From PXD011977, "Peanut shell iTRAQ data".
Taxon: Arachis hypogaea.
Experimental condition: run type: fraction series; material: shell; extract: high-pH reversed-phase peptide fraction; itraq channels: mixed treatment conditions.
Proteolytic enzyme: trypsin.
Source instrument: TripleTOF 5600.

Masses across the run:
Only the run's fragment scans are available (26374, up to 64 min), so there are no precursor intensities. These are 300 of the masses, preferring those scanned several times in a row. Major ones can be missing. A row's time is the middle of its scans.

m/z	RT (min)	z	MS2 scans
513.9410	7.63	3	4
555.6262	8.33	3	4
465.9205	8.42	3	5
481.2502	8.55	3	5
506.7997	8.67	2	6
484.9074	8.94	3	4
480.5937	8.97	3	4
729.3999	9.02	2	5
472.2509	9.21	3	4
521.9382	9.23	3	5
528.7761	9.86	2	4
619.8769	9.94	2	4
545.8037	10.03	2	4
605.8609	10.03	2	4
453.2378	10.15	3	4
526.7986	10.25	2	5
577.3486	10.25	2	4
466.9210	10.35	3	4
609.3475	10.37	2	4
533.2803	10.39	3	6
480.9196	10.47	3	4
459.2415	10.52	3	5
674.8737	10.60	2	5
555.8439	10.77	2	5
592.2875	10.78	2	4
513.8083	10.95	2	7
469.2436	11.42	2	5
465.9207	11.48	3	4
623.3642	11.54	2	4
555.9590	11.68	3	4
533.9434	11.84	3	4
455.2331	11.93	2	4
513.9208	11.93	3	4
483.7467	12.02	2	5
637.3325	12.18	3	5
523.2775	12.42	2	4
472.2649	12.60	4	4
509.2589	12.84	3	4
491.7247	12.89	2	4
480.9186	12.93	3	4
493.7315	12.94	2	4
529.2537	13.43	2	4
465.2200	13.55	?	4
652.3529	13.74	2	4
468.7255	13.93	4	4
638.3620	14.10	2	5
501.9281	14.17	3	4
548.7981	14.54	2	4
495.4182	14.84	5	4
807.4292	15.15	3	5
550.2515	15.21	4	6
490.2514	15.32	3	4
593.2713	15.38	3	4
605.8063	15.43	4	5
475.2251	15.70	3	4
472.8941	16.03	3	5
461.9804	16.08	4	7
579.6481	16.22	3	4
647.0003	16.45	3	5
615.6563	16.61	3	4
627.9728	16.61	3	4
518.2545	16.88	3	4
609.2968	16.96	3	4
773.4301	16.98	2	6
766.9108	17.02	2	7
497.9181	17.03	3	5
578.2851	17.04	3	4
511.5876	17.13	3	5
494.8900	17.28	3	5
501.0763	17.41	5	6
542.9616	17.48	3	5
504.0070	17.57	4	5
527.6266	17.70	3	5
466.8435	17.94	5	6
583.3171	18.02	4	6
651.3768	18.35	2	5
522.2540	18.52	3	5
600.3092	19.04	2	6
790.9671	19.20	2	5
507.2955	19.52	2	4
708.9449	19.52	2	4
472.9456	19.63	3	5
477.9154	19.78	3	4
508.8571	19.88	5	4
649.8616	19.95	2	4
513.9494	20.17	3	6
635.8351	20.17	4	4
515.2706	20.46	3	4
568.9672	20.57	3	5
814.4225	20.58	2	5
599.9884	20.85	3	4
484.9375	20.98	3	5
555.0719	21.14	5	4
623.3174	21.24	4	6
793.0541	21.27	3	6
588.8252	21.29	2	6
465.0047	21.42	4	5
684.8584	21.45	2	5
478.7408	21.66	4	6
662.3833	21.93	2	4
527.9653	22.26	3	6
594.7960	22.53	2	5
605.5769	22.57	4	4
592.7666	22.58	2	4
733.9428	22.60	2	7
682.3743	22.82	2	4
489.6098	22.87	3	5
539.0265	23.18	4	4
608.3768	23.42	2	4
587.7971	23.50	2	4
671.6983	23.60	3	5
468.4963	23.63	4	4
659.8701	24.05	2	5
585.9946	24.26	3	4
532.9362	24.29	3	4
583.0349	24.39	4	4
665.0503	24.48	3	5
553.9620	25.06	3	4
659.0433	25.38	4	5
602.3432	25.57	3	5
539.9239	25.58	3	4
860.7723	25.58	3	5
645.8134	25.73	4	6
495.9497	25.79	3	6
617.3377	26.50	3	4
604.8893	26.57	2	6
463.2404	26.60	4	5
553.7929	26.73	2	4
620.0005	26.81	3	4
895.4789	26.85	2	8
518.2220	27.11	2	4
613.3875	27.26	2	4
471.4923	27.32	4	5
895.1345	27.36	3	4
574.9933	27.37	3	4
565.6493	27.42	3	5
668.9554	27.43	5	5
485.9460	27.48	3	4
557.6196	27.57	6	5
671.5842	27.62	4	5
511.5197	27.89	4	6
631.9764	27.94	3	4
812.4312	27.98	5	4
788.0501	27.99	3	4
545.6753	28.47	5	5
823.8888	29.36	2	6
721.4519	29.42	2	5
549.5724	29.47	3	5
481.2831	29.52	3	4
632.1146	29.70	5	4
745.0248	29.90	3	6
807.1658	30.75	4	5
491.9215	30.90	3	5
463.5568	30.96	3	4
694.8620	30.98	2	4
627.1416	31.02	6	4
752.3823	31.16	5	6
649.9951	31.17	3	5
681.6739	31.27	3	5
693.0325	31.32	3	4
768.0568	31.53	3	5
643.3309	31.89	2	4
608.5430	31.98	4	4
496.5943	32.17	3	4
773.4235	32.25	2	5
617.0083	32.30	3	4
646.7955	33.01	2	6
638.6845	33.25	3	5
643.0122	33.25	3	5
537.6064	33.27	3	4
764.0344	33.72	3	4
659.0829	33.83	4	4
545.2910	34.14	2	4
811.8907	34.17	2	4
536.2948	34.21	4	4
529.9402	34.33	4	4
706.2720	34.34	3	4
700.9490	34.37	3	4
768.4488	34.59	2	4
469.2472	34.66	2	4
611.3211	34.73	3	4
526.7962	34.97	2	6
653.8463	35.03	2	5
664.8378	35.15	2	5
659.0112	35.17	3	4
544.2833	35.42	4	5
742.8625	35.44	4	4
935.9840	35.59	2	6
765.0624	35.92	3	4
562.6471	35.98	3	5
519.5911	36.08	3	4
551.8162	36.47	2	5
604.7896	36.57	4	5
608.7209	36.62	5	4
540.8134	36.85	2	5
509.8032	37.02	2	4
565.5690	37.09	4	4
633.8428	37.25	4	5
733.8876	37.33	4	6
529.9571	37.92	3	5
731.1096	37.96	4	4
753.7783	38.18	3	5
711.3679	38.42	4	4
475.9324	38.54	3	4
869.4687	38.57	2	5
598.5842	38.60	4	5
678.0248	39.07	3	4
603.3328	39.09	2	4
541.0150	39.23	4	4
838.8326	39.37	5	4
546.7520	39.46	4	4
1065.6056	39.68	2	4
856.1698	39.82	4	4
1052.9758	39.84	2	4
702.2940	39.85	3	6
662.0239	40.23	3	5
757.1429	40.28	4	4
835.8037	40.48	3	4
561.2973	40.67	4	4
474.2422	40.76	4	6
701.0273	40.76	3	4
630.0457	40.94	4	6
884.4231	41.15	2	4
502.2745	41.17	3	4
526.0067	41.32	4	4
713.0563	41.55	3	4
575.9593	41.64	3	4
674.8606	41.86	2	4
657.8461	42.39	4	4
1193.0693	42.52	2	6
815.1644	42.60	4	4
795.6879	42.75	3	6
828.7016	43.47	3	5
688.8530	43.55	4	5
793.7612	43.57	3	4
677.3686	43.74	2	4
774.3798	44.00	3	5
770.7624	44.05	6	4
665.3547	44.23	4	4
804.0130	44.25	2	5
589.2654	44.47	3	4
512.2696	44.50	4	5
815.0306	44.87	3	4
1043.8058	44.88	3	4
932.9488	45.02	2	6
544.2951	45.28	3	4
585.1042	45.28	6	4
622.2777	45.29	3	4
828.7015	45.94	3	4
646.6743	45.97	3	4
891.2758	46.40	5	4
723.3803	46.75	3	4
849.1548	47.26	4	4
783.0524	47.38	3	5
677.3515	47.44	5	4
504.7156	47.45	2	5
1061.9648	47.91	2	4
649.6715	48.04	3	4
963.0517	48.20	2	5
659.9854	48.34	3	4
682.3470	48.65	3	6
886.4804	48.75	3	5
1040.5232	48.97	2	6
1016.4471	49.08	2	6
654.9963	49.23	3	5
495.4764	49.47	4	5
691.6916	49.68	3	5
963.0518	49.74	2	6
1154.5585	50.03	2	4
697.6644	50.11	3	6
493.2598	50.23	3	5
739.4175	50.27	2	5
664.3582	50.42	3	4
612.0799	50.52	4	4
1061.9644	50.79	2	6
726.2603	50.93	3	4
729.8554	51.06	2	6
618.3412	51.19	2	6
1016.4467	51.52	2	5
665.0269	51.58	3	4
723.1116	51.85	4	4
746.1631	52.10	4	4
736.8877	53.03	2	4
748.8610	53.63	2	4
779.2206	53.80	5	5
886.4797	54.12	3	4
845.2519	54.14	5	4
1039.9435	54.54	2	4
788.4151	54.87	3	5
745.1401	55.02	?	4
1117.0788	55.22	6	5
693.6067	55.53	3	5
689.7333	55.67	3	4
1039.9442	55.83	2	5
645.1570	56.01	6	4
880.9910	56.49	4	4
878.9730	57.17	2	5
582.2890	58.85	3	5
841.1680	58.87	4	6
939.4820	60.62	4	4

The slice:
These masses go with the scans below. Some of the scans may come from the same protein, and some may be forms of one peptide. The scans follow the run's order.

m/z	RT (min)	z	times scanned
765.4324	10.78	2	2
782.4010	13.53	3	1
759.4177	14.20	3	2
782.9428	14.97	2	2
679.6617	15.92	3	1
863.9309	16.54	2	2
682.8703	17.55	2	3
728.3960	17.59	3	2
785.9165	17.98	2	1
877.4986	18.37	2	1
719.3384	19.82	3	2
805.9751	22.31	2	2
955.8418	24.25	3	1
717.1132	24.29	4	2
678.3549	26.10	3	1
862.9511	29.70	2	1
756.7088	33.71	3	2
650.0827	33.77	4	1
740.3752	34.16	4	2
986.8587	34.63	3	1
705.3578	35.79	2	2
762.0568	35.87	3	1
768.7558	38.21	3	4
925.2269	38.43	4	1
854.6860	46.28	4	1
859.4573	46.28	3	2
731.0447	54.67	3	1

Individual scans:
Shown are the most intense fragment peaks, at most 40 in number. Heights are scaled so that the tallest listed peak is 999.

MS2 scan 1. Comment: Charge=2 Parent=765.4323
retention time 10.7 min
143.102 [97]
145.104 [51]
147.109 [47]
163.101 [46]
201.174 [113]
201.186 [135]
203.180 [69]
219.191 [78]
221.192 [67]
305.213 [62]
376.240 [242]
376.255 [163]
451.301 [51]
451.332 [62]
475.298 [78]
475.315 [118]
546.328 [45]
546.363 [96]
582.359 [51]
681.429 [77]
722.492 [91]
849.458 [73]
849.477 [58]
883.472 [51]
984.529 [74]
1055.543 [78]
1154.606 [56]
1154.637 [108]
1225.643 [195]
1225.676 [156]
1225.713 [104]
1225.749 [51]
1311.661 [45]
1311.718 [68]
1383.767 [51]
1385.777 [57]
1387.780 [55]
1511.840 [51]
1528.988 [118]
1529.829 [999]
Possible sequences:
1. (itraq8)-AVATSDVMK(itraq8) 80%
Fragment matches: 582.359 [y2] | 681.429 [y3] | 883.472 [y5] | 984.529 [y6] | 1154.637 [y8] | 376.255 [b1] | 475.315 [b2] | 546.363 [b3] | 849.458 [b6] | 305.213 [cleaved tag]

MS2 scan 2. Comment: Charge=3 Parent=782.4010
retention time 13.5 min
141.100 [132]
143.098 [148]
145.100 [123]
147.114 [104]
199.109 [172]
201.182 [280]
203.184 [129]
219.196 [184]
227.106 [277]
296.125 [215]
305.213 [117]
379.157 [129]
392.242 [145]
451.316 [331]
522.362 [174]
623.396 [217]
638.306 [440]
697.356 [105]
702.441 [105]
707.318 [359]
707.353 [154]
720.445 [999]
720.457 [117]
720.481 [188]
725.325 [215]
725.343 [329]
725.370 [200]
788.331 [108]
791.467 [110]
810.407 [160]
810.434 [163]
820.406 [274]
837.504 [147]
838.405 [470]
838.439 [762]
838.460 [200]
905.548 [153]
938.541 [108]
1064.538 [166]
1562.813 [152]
Possible sequences:
1. (itraq8)-SMDSLPESTSTNAPTAK(itraq8) 99%
Fragment matches: 451.316 [y1] | 522.362 [y2] | 623.396 [y3] | 720.457 [y4] | 905.548 [y6] | 392.242 [b1] | 638.306 [b3] | 725.343 [b4] | 838.439 [b5] | 1064.538 [b7] | 702.441 [y4-H2O] | 697.356 [y11-NH3^2] | 820.406 [b5-H2O] | 810.434 [a5] | 305.213 [cleaved tag]

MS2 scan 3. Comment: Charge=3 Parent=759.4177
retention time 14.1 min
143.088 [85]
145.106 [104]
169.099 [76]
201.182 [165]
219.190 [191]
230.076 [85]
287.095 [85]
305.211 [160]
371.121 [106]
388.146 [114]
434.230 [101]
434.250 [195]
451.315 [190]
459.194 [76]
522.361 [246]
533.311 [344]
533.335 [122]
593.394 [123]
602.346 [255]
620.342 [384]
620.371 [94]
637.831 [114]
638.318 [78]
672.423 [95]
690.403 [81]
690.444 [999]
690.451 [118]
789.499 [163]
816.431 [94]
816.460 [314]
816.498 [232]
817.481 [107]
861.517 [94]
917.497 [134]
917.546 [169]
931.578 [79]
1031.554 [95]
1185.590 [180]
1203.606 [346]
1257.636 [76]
Possible sequences:
1. (itraq8)-EVSPVTNDGAAAAVPAAK(itraq8) 99%
Fragment matches: 451.315 [y1] | 522.361 [y2] | 593.394 [y3] | 690.444 [y4] | 789.499 [y5] | 931.578 [y7] | 434.250 [b1] | 533.311 [b2] | 620.342 [b3] | 816.460 [b5] | 1031.554 [b7] | 1203.606 [b9] | 602.346 [b3-H2O] | 1185.590 [b9-H2O] | 1257.636 [b10-NH3] | 230.076 [internal-ND] | 287.095 [internal-NDG] | 388.146 [internal-TNDG] | 305.211 [cleaved tag]

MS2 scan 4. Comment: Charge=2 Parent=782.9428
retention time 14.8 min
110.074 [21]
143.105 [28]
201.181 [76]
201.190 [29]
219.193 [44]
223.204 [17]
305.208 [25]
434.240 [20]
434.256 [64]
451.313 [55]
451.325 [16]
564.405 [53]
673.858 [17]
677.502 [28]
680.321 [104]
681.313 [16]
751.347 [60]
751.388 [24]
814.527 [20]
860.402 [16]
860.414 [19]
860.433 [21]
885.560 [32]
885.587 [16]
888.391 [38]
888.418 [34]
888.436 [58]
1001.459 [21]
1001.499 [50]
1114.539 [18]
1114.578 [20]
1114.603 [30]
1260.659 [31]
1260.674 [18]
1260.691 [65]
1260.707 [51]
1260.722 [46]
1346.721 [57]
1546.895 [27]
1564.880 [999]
Possible sequences:
1. (itraq8)-EMDAHLLK(itraq8) 99%
Fragment matches: 451.313 [y1] | 564.405 [y2] | 885.587 [y5] | 434.256 [b1] | 680.321 [b3] | 751.347 [b4] | 888.418 [b5] | 1001.499 [b6] | 1114.578 [b7] | 1114.603 [y7-NH3] | 110.074 [immonium H]

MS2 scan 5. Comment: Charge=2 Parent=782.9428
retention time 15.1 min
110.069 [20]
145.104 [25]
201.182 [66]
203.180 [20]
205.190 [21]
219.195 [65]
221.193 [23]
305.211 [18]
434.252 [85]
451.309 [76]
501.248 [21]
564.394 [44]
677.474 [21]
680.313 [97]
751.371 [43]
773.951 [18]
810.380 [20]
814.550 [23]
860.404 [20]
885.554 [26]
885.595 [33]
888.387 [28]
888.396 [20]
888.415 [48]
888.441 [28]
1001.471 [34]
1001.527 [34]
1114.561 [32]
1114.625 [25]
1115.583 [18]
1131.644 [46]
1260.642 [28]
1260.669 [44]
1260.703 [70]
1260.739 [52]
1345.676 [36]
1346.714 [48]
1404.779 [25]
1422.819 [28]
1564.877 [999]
Same precursor as scan 4 and at about the same time. Recurring here: scan 4's b1, b3, b5, b7, y1, y2 and y5.
Possible sequences:
1. (itraq8)-EMDAHLLK(itraq8) 98%
Fragment matches: 451.309 [y1] | 564.394 [y2] | 677.474 [y3] | 814.550 [y4] | 885.595 [y5] | 1131.644 [y7] | 434.252 [b1] | 680.313 [b3] | 751.371 [b4] | 888.415 [b5] | 501.248 [b6^2] | 1114.561 [b7] | 1114.625 [y7-NH3] | 773.951 [p-H2O^2] | 110.069 [immonium H] | 305.211 [cleaved tag]

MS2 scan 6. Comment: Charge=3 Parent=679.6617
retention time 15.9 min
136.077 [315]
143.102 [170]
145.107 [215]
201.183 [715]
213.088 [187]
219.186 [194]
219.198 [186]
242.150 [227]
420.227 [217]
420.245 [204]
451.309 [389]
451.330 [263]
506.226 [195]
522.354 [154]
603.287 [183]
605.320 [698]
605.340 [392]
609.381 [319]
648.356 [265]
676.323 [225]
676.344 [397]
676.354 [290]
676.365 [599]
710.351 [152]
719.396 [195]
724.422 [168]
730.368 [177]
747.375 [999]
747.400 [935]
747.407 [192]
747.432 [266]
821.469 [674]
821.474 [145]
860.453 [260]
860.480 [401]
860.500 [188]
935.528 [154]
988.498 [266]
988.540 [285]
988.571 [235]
Possible sequences:
1. (itraq8)-SGC(cam)TYPEK(itraq8)PDFQ 60%
Fragment matches: 506.226 [y4] | 710.351 [b4] | 136.077 [immonium Y]
Likely also present: (itraq8)-DANAALQINPDSAK(itraq8), charge 3, m/z 679.36; its peaks: 522.354 [y2] | 605.320 [b3] | 676.354 [b4] | 821.469 [y5] | 860.480 [b6] | 988.540 [b7]

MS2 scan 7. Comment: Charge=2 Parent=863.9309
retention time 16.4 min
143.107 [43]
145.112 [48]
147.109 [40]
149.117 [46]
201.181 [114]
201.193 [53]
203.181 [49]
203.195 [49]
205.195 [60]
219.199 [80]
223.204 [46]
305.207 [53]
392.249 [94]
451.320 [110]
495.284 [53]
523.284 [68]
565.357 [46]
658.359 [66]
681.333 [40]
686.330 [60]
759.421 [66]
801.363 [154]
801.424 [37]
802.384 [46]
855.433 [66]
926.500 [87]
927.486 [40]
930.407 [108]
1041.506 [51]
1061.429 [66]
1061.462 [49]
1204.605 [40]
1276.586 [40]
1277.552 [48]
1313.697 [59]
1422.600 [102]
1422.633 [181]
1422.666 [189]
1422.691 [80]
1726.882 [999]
Possible sequences:
1. (itraq8)-SMYDEMTNK(itraq8) 99%
Fragment matches: 451.320 [y1] | 565.357 [y2] | 926.500 [y5] | 1041.506 [y6] | 1204.605 [y7] | 392.249 [b1] | 523.284 [b2] | 801.363 [b4] | 930.407 [b5] | 1061.462 [b6] | 495.284 [a2] | 658.359 [a3] | 855.433 [p-NH3^2]

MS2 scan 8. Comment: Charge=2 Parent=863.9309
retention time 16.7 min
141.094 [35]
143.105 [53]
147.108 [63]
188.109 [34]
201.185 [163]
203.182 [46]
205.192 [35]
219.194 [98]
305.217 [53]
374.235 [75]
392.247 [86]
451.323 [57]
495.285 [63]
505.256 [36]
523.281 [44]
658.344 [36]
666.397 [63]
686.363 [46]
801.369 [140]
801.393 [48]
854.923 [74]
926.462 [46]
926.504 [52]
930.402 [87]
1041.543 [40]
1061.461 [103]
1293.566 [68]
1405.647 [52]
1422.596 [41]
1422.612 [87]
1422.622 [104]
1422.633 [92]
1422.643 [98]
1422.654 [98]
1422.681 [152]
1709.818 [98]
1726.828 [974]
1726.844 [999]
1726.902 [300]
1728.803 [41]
The same precursor as scan 7 and at about the same time. The peaks in common include that scan's b1, b2, b4, b5, b6, y1 and y5.
Possible sequences:
1. (itraq8)-SMYDEMTNK(itraq8) 99%
Fragment matches: 451.323 [y1] | 666.397 [y3] | 926.504 [y5] | 392.247 [b1] | 523.281 [b2] | 801.369 [b4] | 930.402 [b5] | 1061.461 [b6] | 495.285 [a2] | 658.344 [a3] | 854.923 [p-H2O^2] | 1726.844 [p]

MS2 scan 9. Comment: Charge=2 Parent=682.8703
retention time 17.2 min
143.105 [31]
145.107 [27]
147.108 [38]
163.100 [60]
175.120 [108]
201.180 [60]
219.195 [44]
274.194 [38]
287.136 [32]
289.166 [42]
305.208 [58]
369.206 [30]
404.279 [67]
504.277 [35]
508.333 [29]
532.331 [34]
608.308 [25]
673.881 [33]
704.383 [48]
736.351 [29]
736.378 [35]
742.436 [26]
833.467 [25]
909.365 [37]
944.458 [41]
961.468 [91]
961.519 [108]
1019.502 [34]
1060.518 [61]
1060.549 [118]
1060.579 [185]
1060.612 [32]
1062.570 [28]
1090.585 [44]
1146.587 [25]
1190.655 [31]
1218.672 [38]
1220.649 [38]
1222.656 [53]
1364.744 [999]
Possible sequences:
1. (itraq8)-VQESLSLER 90%
Fragment matches: 175.120 [y1] | 504.277 [y4] | 704.383 [y6] | 404.279 [b1] | 532.331 [b2] | 1190.655 [b8] | 287.136 [y2-NH3] | 944.458 [y8-NH3] | 673.881 [p-H2O^2]

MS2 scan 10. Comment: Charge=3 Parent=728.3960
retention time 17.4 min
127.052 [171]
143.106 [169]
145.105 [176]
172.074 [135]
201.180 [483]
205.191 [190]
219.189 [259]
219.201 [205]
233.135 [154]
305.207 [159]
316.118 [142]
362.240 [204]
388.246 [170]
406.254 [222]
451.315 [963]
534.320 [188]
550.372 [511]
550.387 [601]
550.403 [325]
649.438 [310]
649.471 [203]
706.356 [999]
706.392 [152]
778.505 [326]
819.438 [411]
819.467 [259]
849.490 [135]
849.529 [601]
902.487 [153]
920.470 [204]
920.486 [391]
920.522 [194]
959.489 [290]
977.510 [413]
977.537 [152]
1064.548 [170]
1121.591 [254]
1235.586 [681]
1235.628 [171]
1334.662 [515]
Possible sequences:
1. (itraq8)-TQGDLTGSGNVAEVVK(itraq8) 99%
Fragment matches: 451.315 [y1] | 550.387 [y2] | 778.505 [y4] | 849.529 [y5] | 406.254 [b1] | 534.320 [b2] | 706.356 [b4] | 819.438 [b5] | 920.486 [b6] | 977.510 [b7] | 1064.548 [b8] | 1121.591 [b9] | 1235.628 [b10] | 1334.662 [b11] | 902.487 [b6-H2O] | 959.489 [b7-H2O]

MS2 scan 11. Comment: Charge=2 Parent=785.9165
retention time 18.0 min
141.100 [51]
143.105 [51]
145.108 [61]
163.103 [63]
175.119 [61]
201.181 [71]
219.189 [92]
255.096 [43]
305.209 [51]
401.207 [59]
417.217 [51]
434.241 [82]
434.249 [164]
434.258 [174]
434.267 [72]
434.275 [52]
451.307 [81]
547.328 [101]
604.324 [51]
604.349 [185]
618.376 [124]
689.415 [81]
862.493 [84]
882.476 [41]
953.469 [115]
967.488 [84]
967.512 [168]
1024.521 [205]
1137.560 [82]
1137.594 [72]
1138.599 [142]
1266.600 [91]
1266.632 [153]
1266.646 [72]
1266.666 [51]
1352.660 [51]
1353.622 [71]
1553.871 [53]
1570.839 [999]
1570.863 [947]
Possible sequences:
1. (itraq8)-EIAAYDIQTSR 99%
Fragment matches: 175.119 [y1] | 604.349 [y5] | 953.469 [y8] | 1024.521 [y9] | 1137.594 [y10] | 434.258 [b1] | 618.376 [b3] | 689.415 [b4] | 967.512 [b6] | 1570.839 [p]

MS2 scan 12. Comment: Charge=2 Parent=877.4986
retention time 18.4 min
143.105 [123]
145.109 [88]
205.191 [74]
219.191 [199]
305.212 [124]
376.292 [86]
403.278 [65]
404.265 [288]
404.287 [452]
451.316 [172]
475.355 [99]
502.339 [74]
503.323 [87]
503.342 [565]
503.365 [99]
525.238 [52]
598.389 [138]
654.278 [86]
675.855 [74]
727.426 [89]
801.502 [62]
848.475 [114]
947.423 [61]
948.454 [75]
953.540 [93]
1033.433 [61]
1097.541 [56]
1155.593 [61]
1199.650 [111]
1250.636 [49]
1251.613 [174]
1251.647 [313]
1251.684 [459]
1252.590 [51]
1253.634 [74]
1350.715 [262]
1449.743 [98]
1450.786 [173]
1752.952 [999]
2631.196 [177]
Possible sequences:
1. (itraq8)-VVPGSGPEEFK(itraq8) 99%
Fragment matches: 451.316 [y1] | 598.389 [y2] | 727.426 [y3] | 953.540 [y5] | 1251.647 [y9] | 1350.715 [y10] | 675.855 [y10^2] | 404.287 [b1] | 503.342 [b2] | 376.292 [a1] | 475.355 [a2] | 305.212 [cleaved tag]

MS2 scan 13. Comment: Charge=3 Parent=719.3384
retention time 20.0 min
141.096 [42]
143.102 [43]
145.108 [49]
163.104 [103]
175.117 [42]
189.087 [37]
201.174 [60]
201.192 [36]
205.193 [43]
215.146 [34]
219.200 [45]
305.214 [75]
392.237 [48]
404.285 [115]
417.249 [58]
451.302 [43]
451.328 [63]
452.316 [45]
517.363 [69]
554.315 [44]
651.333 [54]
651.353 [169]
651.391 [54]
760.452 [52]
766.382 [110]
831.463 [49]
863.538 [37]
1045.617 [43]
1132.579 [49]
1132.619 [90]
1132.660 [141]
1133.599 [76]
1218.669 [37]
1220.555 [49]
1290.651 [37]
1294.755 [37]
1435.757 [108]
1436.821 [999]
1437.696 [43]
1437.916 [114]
Possible sequences:
1. (itraq8)-VLENDDDDAVDPHLER 99%
Fragment matches: 175.117 [y1] | 417.249 [y3] | 554.315 [y4] | 651.353 [y5] | 766.382 [y6] | 404.285 [b1] | 517.363 [b2] | 760.452 [b4] | 1220.555 [b8] | 305.214 [cleaved tag]

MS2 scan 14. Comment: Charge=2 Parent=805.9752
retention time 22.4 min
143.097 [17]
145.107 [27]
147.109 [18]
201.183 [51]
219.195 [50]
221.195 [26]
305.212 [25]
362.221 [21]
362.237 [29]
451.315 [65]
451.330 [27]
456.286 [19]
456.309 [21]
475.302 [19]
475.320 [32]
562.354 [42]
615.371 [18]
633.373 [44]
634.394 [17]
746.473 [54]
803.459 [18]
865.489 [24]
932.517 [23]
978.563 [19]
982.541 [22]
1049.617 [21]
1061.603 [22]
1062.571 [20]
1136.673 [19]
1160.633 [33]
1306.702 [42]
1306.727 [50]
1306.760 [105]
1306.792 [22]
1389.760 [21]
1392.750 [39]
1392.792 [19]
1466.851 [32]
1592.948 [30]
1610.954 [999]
Possible sequences:
1. (itraq8)-GLSAIGEEVK(itraq8) 99%
Fragment matches: 451.315 [y1] | 865.489 [y5] | 978.563 [y6] | 1049.617 [y7] | 362.237 [b1] | 475.320 [b2] | 562.354 [b3] | 746.473 [b5] | 932.517 [b7] | 1160.633 [b9] | 615.371 [b4-H2O] | 1610.954 [p] | 305.212 [cleaved tag]

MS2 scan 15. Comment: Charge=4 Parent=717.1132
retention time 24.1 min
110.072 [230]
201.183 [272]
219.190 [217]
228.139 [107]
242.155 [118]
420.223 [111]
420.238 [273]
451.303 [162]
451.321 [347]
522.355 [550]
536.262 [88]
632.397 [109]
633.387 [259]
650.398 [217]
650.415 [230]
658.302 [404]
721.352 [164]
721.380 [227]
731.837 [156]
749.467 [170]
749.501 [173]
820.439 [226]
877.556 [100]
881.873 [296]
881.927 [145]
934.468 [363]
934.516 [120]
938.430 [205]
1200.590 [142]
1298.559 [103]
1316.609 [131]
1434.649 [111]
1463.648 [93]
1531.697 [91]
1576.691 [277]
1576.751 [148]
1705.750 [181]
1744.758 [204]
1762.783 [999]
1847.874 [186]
Possible sequences:
1. (itraq8)-DATEVNHEDFNEGIIQVQAK(itraq8) 99%
Fragment matches: 451.321 [y1] | 522.355 [y2] | 650.415 [y3] | 877.556 [y5] | 420.238 [b1] | 721.380 [b4] | 820.439 [b5] | 934.468 [b6] | 536.262 [b7^2] | 1200.590 [b8] | 658.302 [b9^2] | 731.837 [b10^2] | 1576.691 [b11] | 1705.750 [b12] | 1762.783 [b13] | 938.430 [b14^2] | 633.387 [y3-NH3] | 1298.559 [b9-NH3] | 1744.758 [b13-H2O] | 110.072 [immonium H]

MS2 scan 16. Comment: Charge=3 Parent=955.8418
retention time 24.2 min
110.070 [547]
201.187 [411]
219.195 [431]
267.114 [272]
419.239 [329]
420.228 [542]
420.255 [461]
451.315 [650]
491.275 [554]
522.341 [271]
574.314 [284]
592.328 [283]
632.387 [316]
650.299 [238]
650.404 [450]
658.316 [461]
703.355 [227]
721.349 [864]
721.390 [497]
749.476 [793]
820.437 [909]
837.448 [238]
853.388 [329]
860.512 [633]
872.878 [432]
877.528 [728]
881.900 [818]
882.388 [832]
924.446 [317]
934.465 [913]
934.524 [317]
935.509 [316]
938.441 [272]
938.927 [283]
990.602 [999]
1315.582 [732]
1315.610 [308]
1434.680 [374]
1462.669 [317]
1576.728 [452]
Same neutral mass as scan 15, at another charge and at about the same time. Shared peaks include that scan's b5, b6, b9^2, b14^2, y1 and y3.
Possible sequences:
1. (itraq8)-DATEVNHEDFNEGIIQVQAK(itraq8) 99%
Fragment matches: 451.315 [y1] | 650.404 [y3] | 749.476 [y4] | 877.528 [y5] | 491.275 [b2] | 592.328 [b3] | 820.437 [b5] | 934.465 [b6] | 1315.610 [b9] | 658.316 [b9^2] | 1462.669 [b10] | 1576.728 [b11] | 853.388 [b12^2] | 881.900 [b13^2] | 938.441 [b14^2] | 860.512 [y5-NH3] | 574.314 [b3-H2O] | 703.355 [b4-H2O] | 872.878 [b13-H2O^2] | 1434.680 [a10] | 110.070 [immonium H]

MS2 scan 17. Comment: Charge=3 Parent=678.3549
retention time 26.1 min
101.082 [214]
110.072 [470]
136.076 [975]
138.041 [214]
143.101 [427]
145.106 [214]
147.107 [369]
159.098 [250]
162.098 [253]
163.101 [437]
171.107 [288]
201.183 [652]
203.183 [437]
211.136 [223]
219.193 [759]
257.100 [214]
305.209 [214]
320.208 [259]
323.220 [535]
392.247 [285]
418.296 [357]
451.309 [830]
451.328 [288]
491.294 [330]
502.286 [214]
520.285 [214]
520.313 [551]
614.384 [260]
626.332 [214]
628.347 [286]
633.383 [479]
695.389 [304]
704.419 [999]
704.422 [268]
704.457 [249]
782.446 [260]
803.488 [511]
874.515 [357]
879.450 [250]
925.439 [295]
Possible sequences:
1. (itraq8)-SQLAVAVYDSDEK(itraq8) 99%
Fragment matches: 451.309 [y1] | 695.389 [y3] | 392.247 [b1] | 520.313 [b2] | 633.383 [b3] | 704.422 [b4] | 803.488 [b5] | 874.515 [b6] | 879.450 [y5-H2O] | 502.286 [b2-H2O] | 136.076 [immonium Y] | 305.209 [cleaved tag]

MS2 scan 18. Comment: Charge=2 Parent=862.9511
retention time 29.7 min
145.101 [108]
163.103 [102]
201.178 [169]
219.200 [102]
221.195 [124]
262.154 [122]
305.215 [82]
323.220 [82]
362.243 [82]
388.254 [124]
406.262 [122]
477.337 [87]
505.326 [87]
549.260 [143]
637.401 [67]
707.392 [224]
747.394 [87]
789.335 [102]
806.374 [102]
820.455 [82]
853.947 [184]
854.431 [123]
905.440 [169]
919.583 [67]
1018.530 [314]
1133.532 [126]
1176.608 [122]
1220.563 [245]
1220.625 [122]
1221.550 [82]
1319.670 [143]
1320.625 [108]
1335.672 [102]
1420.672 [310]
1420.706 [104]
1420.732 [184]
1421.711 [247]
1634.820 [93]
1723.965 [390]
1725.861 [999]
Possible sequences:
1. (itraq8)-TVSDIVQEASESR 99%
Fragment matches: 262.154 [y2] | 549.260 [y5] | 806.374 [y7] | 905.440 [y8] | 1018.530 [y9] | 1133.532 [y10] | 1220.563 [y11] | 406.262 [b1] | 505.326 [b2] | 707.392 [b4] | 789.335 [y7-NH3] | 477.337 [a2] | 853.947 [p-H2O^2] | 854.431 [p-NH3^2] | 305.215 [cleaved tag]

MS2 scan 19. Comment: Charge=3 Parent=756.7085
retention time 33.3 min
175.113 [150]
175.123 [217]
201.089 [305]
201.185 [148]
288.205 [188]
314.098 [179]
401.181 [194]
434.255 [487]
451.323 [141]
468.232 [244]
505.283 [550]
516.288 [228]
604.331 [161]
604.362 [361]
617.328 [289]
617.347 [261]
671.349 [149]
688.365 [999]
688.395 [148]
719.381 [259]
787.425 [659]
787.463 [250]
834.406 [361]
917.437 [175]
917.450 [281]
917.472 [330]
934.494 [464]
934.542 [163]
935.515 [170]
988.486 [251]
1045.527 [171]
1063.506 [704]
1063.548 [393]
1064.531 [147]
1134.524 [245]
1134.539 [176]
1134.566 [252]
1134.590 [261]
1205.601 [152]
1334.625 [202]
Possible sequences:
1. (itraq8)-EAVDDTAGAAEFVATNNLR 99%
Fragment matches: 288.205 [y2] | 516.288 [y4] | 617.328 [y5] | 688.365 [y6] | 787.425 [y7] | 934.494 [y8] | 1063.548 [y9] | 1134.590 [y10] | 434.255 [b1] | 505.283 [b2] | 604.362 [b3] | 719.381 [b4] | 834.406 [b5] | 1063.506 [b8] | 1134.566 [b9] | 1205.601 [b10] | 1334.625 [b11] | 671.349 [y6-NH3] | 917.472 [y8-NH3] | 917.450 [b6-H2O] | 988.486 [b7-H2O] | 1045.527 [b8-H2O]

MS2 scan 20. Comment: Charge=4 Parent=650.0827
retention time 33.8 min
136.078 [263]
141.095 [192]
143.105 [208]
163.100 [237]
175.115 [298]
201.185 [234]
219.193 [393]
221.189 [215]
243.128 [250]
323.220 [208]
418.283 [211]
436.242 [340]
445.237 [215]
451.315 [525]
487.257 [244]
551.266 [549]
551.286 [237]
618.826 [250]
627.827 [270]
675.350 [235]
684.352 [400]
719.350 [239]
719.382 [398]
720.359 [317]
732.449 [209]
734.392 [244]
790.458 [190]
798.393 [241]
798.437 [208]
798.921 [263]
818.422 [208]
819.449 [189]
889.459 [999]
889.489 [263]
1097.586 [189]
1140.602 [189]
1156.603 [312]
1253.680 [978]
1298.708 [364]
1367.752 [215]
Possible sequences:
1. (itraq8)-MDPAVAIEVNPPAMTIRPGASR 90%
Fragment matches: 487.257 [y5] | 1156.603 [y11] | 1253.680 [y12] | 684.352 [y13^2] | 551.286 [b2] | 719.382 [b4] | 818.422 [b5] | 889.489 [b6] | 618.826 [y12-NH3^2] | 675.350 [y13-H2O^2]

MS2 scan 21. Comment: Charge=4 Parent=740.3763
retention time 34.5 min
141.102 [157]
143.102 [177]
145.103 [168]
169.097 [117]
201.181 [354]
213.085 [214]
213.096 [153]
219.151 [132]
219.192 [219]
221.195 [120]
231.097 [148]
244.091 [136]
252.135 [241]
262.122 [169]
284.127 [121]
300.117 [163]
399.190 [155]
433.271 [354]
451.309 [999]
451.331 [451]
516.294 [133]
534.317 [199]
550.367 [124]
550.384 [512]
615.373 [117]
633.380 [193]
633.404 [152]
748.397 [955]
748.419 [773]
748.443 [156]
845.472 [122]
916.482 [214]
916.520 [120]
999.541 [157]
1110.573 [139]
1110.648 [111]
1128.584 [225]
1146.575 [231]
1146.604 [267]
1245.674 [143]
Possible sequences:
1. (itraq8)-QTVDPATEVVFNENPDSNFVK(itraq8) 90%
Fragment matches: 550.384 [y2] | 433.271 [b1] | 534.317 [b2] | 633.380 [b3] | 748.419 [b4] | 845.472 [b5] | 916.520 [b6] | 1146.604 [b8] | 1245.674 [b9] | 615.373 [b3-H2O] | 999.541 [b7-H2O] | 1128.584 [b8-H2O] | 284.127 [internal-DPA] | 399.190 [internal-PATE]

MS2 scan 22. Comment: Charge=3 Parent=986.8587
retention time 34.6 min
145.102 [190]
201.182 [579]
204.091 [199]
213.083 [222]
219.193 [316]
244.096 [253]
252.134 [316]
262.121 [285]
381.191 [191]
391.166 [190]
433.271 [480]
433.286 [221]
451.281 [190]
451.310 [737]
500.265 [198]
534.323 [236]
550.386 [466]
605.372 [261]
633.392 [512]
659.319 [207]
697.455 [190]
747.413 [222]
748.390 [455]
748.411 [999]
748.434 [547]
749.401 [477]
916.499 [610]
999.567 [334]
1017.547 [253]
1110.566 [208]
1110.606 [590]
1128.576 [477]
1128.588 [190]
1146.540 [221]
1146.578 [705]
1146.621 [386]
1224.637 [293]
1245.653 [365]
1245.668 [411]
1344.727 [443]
Same neutral mass as scan 21, in a different charge state and at about the same time. The peaks in common include scan 21's b1, b2, b3, b4, b6, b9 and y2.
Possible sequences:
1. (itraq8)-QTVDPATEVVFNENPDSNFVK(itraq8) 99%
Fragment matches: 451.310 [y1] | 550.386 [y2] | 697.455 [y3] | 1110.606 [y7] | 1224.637 [y8] | 433.271 [b1] | 534.323 [b2] | 633.392 [b3] | 748.411 [b4] | 916.499 [b6] | 1017.547 [b7] | 1146.578 [b8] | 1245.668 [b9] | 1344.727 [b10] | 1128.588 [b8-H2O]

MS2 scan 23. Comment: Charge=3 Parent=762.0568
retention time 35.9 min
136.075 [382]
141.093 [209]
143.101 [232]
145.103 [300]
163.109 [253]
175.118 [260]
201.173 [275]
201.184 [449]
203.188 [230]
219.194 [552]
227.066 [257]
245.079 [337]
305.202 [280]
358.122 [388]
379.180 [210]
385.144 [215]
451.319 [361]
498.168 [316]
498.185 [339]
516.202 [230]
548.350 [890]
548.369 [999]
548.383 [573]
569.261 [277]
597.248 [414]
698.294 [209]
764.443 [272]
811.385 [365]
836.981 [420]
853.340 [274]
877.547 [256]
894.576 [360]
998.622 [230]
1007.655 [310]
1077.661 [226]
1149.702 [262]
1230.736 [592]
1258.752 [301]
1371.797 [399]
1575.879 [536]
Possible sequences:
1. (ac)-AEDGTVTLYNTTVITDPK(itraq8) 90%
Fragment matches: 451.319 [y1] | 548.369 [y2] | 764.443 [y4] | 1077.661 [y7] | 358.122 [b3] | 516.202 [b5] | 498.185 [b5-H2O] | 597.248 [b6-H2O] | 698.294 [b7-H2O] | 811.385 [b8-H2O] | 136.075 [immonium Y]

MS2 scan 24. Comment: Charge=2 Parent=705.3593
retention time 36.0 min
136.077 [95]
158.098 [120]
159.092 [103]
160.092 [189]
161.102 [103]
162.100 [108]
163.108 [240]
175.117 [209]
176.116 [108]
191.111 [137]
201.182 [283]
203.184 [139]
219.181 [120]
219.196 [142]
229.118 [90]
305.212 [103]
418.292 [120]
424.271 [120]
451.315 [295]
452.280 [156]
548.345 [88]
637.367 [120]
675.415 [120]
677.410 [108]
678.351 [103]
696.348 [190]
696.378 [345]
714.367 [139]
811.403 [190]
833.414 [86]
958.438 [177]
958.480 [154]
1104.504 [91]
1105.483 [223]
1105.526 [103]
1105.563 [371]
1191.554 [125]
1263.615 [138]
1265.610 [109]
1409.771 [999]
Possible sequences:
1. (itraq8)-FFDSYSAIR 98%
Fragment matches: 175.117 [y1] | 696.378 [y6] | 811.403 [y7] | 958.480 [y8] | 452.280 [b1] | 714.367 [b3] | 678.351 [y6-H2O] | 136.077 [immonium Y] | 305.212 [cleaved tag]

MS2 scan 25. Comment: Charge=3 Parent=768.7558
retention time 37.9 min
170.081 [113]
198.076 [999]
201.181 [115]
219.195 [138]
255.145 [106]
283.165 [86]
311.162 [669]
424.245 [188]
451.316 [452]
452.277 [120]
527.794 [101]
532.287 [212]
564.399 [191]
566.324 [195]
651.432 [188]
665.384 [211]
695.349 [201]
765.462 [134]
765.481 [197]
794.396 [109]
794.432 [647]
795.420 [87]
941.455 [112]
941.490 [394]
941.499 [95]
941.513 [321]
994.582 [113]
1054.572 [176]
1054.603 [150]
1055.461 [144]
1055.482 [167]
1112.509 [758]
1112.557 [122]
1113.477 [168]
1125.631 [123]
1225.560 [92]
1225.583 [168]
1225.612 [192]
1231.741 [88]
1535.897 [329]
Possible sequences:
1. (itraq8)-FNVEFIAGGATQNSIK(itraq8) 99%
Fragment matches: 451.316 [y1] | 564.399 [y2] | 651.432 [y3] | 765.481 [y4] | 994.582 [y6] | 452.277 [b1] | 566.324 [b2] | 665.384 [b3] | 794.432 [b4] | 941.499 [b5] | 1054.572 [b6] | 1125.631 [b7]

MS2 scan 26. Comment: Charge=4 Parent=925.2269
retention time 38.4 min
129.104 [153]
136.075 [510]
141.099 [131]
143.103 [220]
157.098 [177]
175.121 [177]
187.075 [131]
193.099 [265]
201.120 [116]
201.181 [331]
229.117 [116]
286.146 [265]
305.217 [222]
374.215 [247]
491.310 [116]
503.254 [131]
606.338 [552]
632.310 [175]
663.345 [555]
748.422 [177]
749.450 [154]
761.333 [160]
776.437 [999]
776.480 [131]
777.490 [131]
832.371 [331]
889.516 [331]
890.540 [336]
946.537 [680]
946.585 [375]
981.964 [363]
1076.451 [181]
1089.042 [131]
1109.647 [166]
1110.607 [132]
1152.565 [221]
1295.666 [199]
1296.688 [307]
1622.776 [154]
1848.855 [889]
Possible sequences:
1. (itraq8)-SVN(deam)GLLGYEGVEVINPEGGK(itraq8)EDAEEEAQR 90%
Fragment matches: 175.121 [y1] | 374.215 [y3] | 503.254 [y4] | 632.310 [y5] | 761.333 [y6] | 832.371 [y7] | 1076.451 [y9] | 1622.776 [y12] | 1848.855 [y14] | 981.964 [y15^2] | 1152.565 [y18^2] | 491.310 [b2] | 606.338 [b3] | 663.345 [b4] | 776.437 [b5] | 889.516 [b6] | 946.537 [b7] | 1295.666 [b10] | 286.146 [y2-NH3] | 229.117 [internal-VE] | 136.075 [immonium Y]

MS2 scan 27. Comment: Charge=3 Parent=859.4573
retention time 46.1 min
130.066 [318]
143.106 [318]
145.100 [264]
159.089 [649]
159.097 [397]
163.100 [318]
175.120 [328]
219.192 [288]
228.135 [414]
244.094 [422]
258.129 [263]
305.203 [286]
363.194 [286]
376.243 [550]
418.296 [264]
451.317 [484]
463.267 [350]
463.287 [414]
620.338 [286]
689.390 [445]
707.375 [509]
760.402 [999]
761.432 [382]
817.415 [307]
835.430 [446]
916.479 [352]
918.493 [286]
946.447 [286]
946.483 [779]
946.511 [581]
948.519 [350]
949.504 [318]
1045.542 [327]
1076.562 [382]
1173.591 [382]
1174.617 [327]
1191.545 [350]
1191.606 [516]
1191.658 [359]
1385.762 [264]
Possible sequences:
1. (itraq8)-ASPEAWVQLVN(deam)QLQSGSLSTR 60%
2. (itraq8)-ASPEAWVQLVNQLQSGSLSTR selected as M+1 25%
3. (itraq8)-ASPEAWVQ(deam)LVNQLQSGSLSTR 10%
Fragment matches (top candidate): 175.120 [y1] | 363.194 [y3] | 620.338 [y6] | 707.375 [y7] | 835.430 [y8] | 948.519 [y9] | 1076.562 [y10] | 1191.606 [y11] | 376.243 [b1] | 463.287 [b2] | 689.390 [b4] | 760.402 [b5] | 946.483 [b6] | 1045.542 [b7] | 1385.762 [b10] | 817.415 [y8-H2O] | 1173.591 [y11-H2O] | 228.135 [internal-VQ] | 244.094 [internal-N(deam)Q] | 159.089 [immonium W]

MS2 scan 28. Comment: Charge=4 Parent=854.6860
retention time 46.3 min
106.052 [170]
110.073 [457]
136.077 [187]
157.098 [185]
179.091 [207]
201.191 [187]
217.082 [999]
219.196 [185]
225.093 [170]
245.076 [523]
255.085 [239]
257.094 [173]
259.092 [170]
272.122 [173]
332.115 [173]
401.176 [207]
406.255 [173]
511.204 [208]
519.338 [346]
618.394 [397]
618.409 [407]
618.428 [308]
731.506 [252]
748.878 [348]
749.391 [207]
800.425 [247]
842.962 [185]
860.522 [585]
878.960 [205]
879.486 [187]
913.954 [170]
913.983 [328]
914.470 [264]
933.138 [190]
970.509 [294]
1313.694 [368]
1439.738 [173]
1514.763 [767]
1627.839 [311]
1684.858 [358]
Possible sequences:
1. (itraq8)-TIVIEHSNDGSGIGAALLAASHSQYLGVDES 90%
Fragment matches: 106.052 [y1] | 406.255 [b1] | 519.338 [b2] | 618.409 [b3] | 731.506 [b4] | 860.522 [b5] | 1313.694 [b9] | 1514.763 [b12] | 1627.839 [b13] | 1684.858 [b14] | 913.983 [b16^2] | 970.509 [b17^2] | 933.138 [b25^3] | 217.082 [y2-H2O] | 332.115 [y3-H2O] | 1439.738 [b11-H2O] | 748.878 [b12-H2O^2] | 749.391 [b12-NH3^2] | 157.098 [internal-GV] | 245.076 [internal-DE] | 272.122 [internal-GVD] | 110.073 [immonium H] | 136.077 [immonium Y]

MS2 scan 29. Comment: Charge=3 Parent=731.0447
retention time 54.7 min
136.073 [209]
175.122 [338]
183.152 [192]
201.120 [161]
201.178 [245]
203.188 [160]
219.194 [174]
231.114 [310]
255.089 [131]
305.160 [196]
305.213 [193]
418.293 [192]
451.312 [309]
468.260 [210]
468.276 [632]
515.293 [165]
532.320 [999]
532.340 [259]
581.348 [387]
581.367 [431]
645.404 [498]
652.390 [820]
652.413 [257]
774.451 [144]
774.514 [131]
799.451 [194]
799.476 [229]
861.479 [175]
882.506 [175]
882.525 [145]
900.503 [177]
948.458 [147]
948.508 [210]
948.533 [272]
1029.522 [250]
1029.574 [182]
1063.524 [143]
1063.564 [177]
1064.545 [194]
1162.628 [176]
Possible sequences:
1. (itraq8)-YIAFTEVDSSEIPLFR 99%
Fragment matches: 175.122 [y1] | 532.320 [y4] | 645.404 [y5] | 774.451 [y6] | 861.479 [y7] | 948.508 [y8] | 1063.524 [y9] | 1162.628 [y10] | 468.276 [b1] | 581.367 [b2] | 652.390 [b3] | 799.476 [b4] | 900.503 [b5] | 1029.574 [b6] | 305.160 [y2-NH3] | 515.293 [y4-NH3] | 882.506 [b5-H2O] | 136.073 [immonium Y] | 305.213 [cleaved tag]

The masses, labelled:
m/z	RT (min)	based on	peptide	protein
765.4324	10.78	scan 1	(itraq8)-AVATSDVMK(itraq8) (uncertain)	beta-glucosidase (A0A444YE88), if the peptide is right
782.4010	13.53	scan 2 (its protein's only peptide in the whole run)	(itraq8)-SMDSLPESTSTNAPTAK(itraq8)	Amine oxidase (A0A445AAM6) (rests on one peptide)
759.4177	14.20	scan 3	(itraq8)-EVSPVTNDGAAAAVPAAK(itraq8)	a variant or close relative of Glucose-6-phosphate isomerase (A0A445BTQ1)
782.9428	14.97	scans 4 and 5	(itraq8)-EMDAHLLK(itraq8)	Bet v I/Major latex protein domain-containing protein (A0A445C009)
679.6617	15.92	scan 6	(itraq8)-SGC(cam)TYPEK(itraq8)PDFQ (uncertain)	Adenosine kinase (A0A445E7D6), if the peptide is right
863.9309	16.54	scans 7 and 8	(itraq8)-SMYDEMTNK(itraq8)	Adenosine kinase (A0A445E7D6)
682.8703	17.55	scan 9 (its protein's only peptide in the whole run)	(itraq8)-VQESLSLER	Glycylpeptide N-tetradecanoyltransferase (A0A445BNR8) (rests on one peptide)
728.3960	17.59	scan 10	(itraq8)-TQGDLTGSGNVAEVVK(itraq8)	Pyridoxal 5'-phosphate synthase-like subunit PDX1 (A0A444XCB7)
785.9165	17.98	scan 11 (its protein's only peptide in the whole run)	(itraq8)-EIAAYDIQTSR	Ubiquitin thioesterase OTU (A0A445C3I8) (rests on one peptide)
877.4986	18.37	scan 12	(itraq8)-VVPGSGPEEFK(itraq8)	Acetyltransferase component of pyruvate dehydrogenase complex (A0A444XGN0)
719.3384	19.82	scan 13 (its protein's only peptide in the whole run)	(itraq8)-VLENDDDDAVDPHLER	FACT complex subunit SSRP1 (A0A444X808) (rests on one peptide)
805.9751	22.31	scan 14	(itraq8)-GLSAIGEEVK(itraq8)	Acetyltransferase component of pyruvate dehydrogenase complex (A0A444XGN0)
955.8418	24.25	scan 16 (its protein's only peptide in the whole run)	(itraq8)-DATEVNHEDFNEGIIQVQAK(itraq8)	AAA+ ATPase domain-containing protein (A0A444YJW3) (rests on one peptide)
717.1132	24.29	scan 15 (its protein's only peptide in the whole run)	(itraq8)-DATEVNHEDFNEGIIQVQAK(itraq8)	AAA+ ATPase domain-containing protein (A0A444YJW3) (rests on one peptide)
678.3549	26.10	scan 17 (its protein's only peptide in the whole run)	(itraq8)-SQLAVAVYDSDEK(itraq8)	Glycosyl hydrolase family 13 catalytic domain-containing protein (A0A445BGR2) (rests on one peptide)
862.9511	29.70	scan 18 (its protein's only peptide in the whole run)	(itraq8)-TVSDIVQEASESR	Factor of DNA methylation (A0A444XBT6) (rests on one peptide)
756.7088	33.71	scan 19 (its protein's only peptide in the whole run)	(itraq8)-EAVDDTAGAAEFVATNNLR	Arogenate dehydratase (A0A445AAH7) (rests on one peptide)
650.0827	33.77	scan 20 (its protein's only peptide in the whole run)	(itraq8)-MDPAVAIEVNPPAMTIRPGASR	Subtilisin-like protease (A0A445DHJ8) (rests on one peptide)
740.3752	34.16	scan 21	(itraq8)-QTVDPATEVVFNENPDSNFVK(itraq8)	beta-glucosidase (A0A444YE88)
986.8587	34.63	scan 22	(itraq8)-QTVDPATEVVFNENPDSNFVK(itraq8)	beta-glucosidase (A0A444YE88)
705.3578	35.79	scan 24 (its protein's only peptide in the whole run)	(itraq8)-FFDSYSAIR	Pectate lyase superfamily protein domain-containing protein (A0A444YJ72) (rests on one peptide)
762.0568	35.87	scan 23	(ac)-AEDGTVTLYNTTVITDPK(itraq8)	Pyridoxal 5'-phosphate synthase-like subunit PDX1 (A0A444XCB7)
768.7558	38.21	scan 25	(itraq8)-FNVEFIAGGATQNSIK(itraq8)	Adenosine kinase (A0A445E7D6)
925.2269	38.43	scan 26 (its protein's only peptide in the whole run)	(itraq8)-SVN(deam)GLLGYEGVEVINPEGGK(itraq8)EDAEEEAQR	Oxysterol-binding protein (A0A445A9I3) (rests on one peptide)
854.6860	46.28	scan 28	(itraq8)-TIVIEHSNDGSGIGAALLAASHSQYLGVDES	a variant or close relative of Phosphotransferase (A0A445DXW4)
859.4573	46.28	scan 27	(itraq8)-ASPEAWVQLVN(deam)QLQSGSLSTR (modification uncertain)	beta-glucosidase (A0A444YE88)
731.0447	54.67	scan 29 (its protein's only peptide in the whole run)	(itraq8)-YIAFTEVDSSEIPLFR	Dipeptidyl peptidase (A0A445BSD1) (rests on one peptide)

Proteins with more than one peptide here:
- Scans 7, 8 and 25: 2 peptides of Adenosine kinase (Ahy_A02g005504, A0A445E7D6). These scans cover residues 48-72 of its 343 residues. Scan 6 may belong here too.
- Scans 10 and 23: 2 peptides of Pyridoxal 5'-phosphate synthase-like subunit PDX1 (Ahy_B09g094862, A0A444XCB7). These scans cover residues 2-19 and 161-176 of its 301 residues.
- Scans 12 and 14: 2 peptides of Acetyltransferase component of pyruvate dehydrogenase complex (Ahy_B09g095838, A0A444XGN0). These scans cover residues 428-437 and 493-503 of its 543 residues.
- Scans 21, 22 and 27: 2 peptides of beta-glucosidase (Ahy_B07g088346, A0A444YE88). These scans cover residues 91-111 and 479-499 of its 630 residues. Scan 1 may belong here too.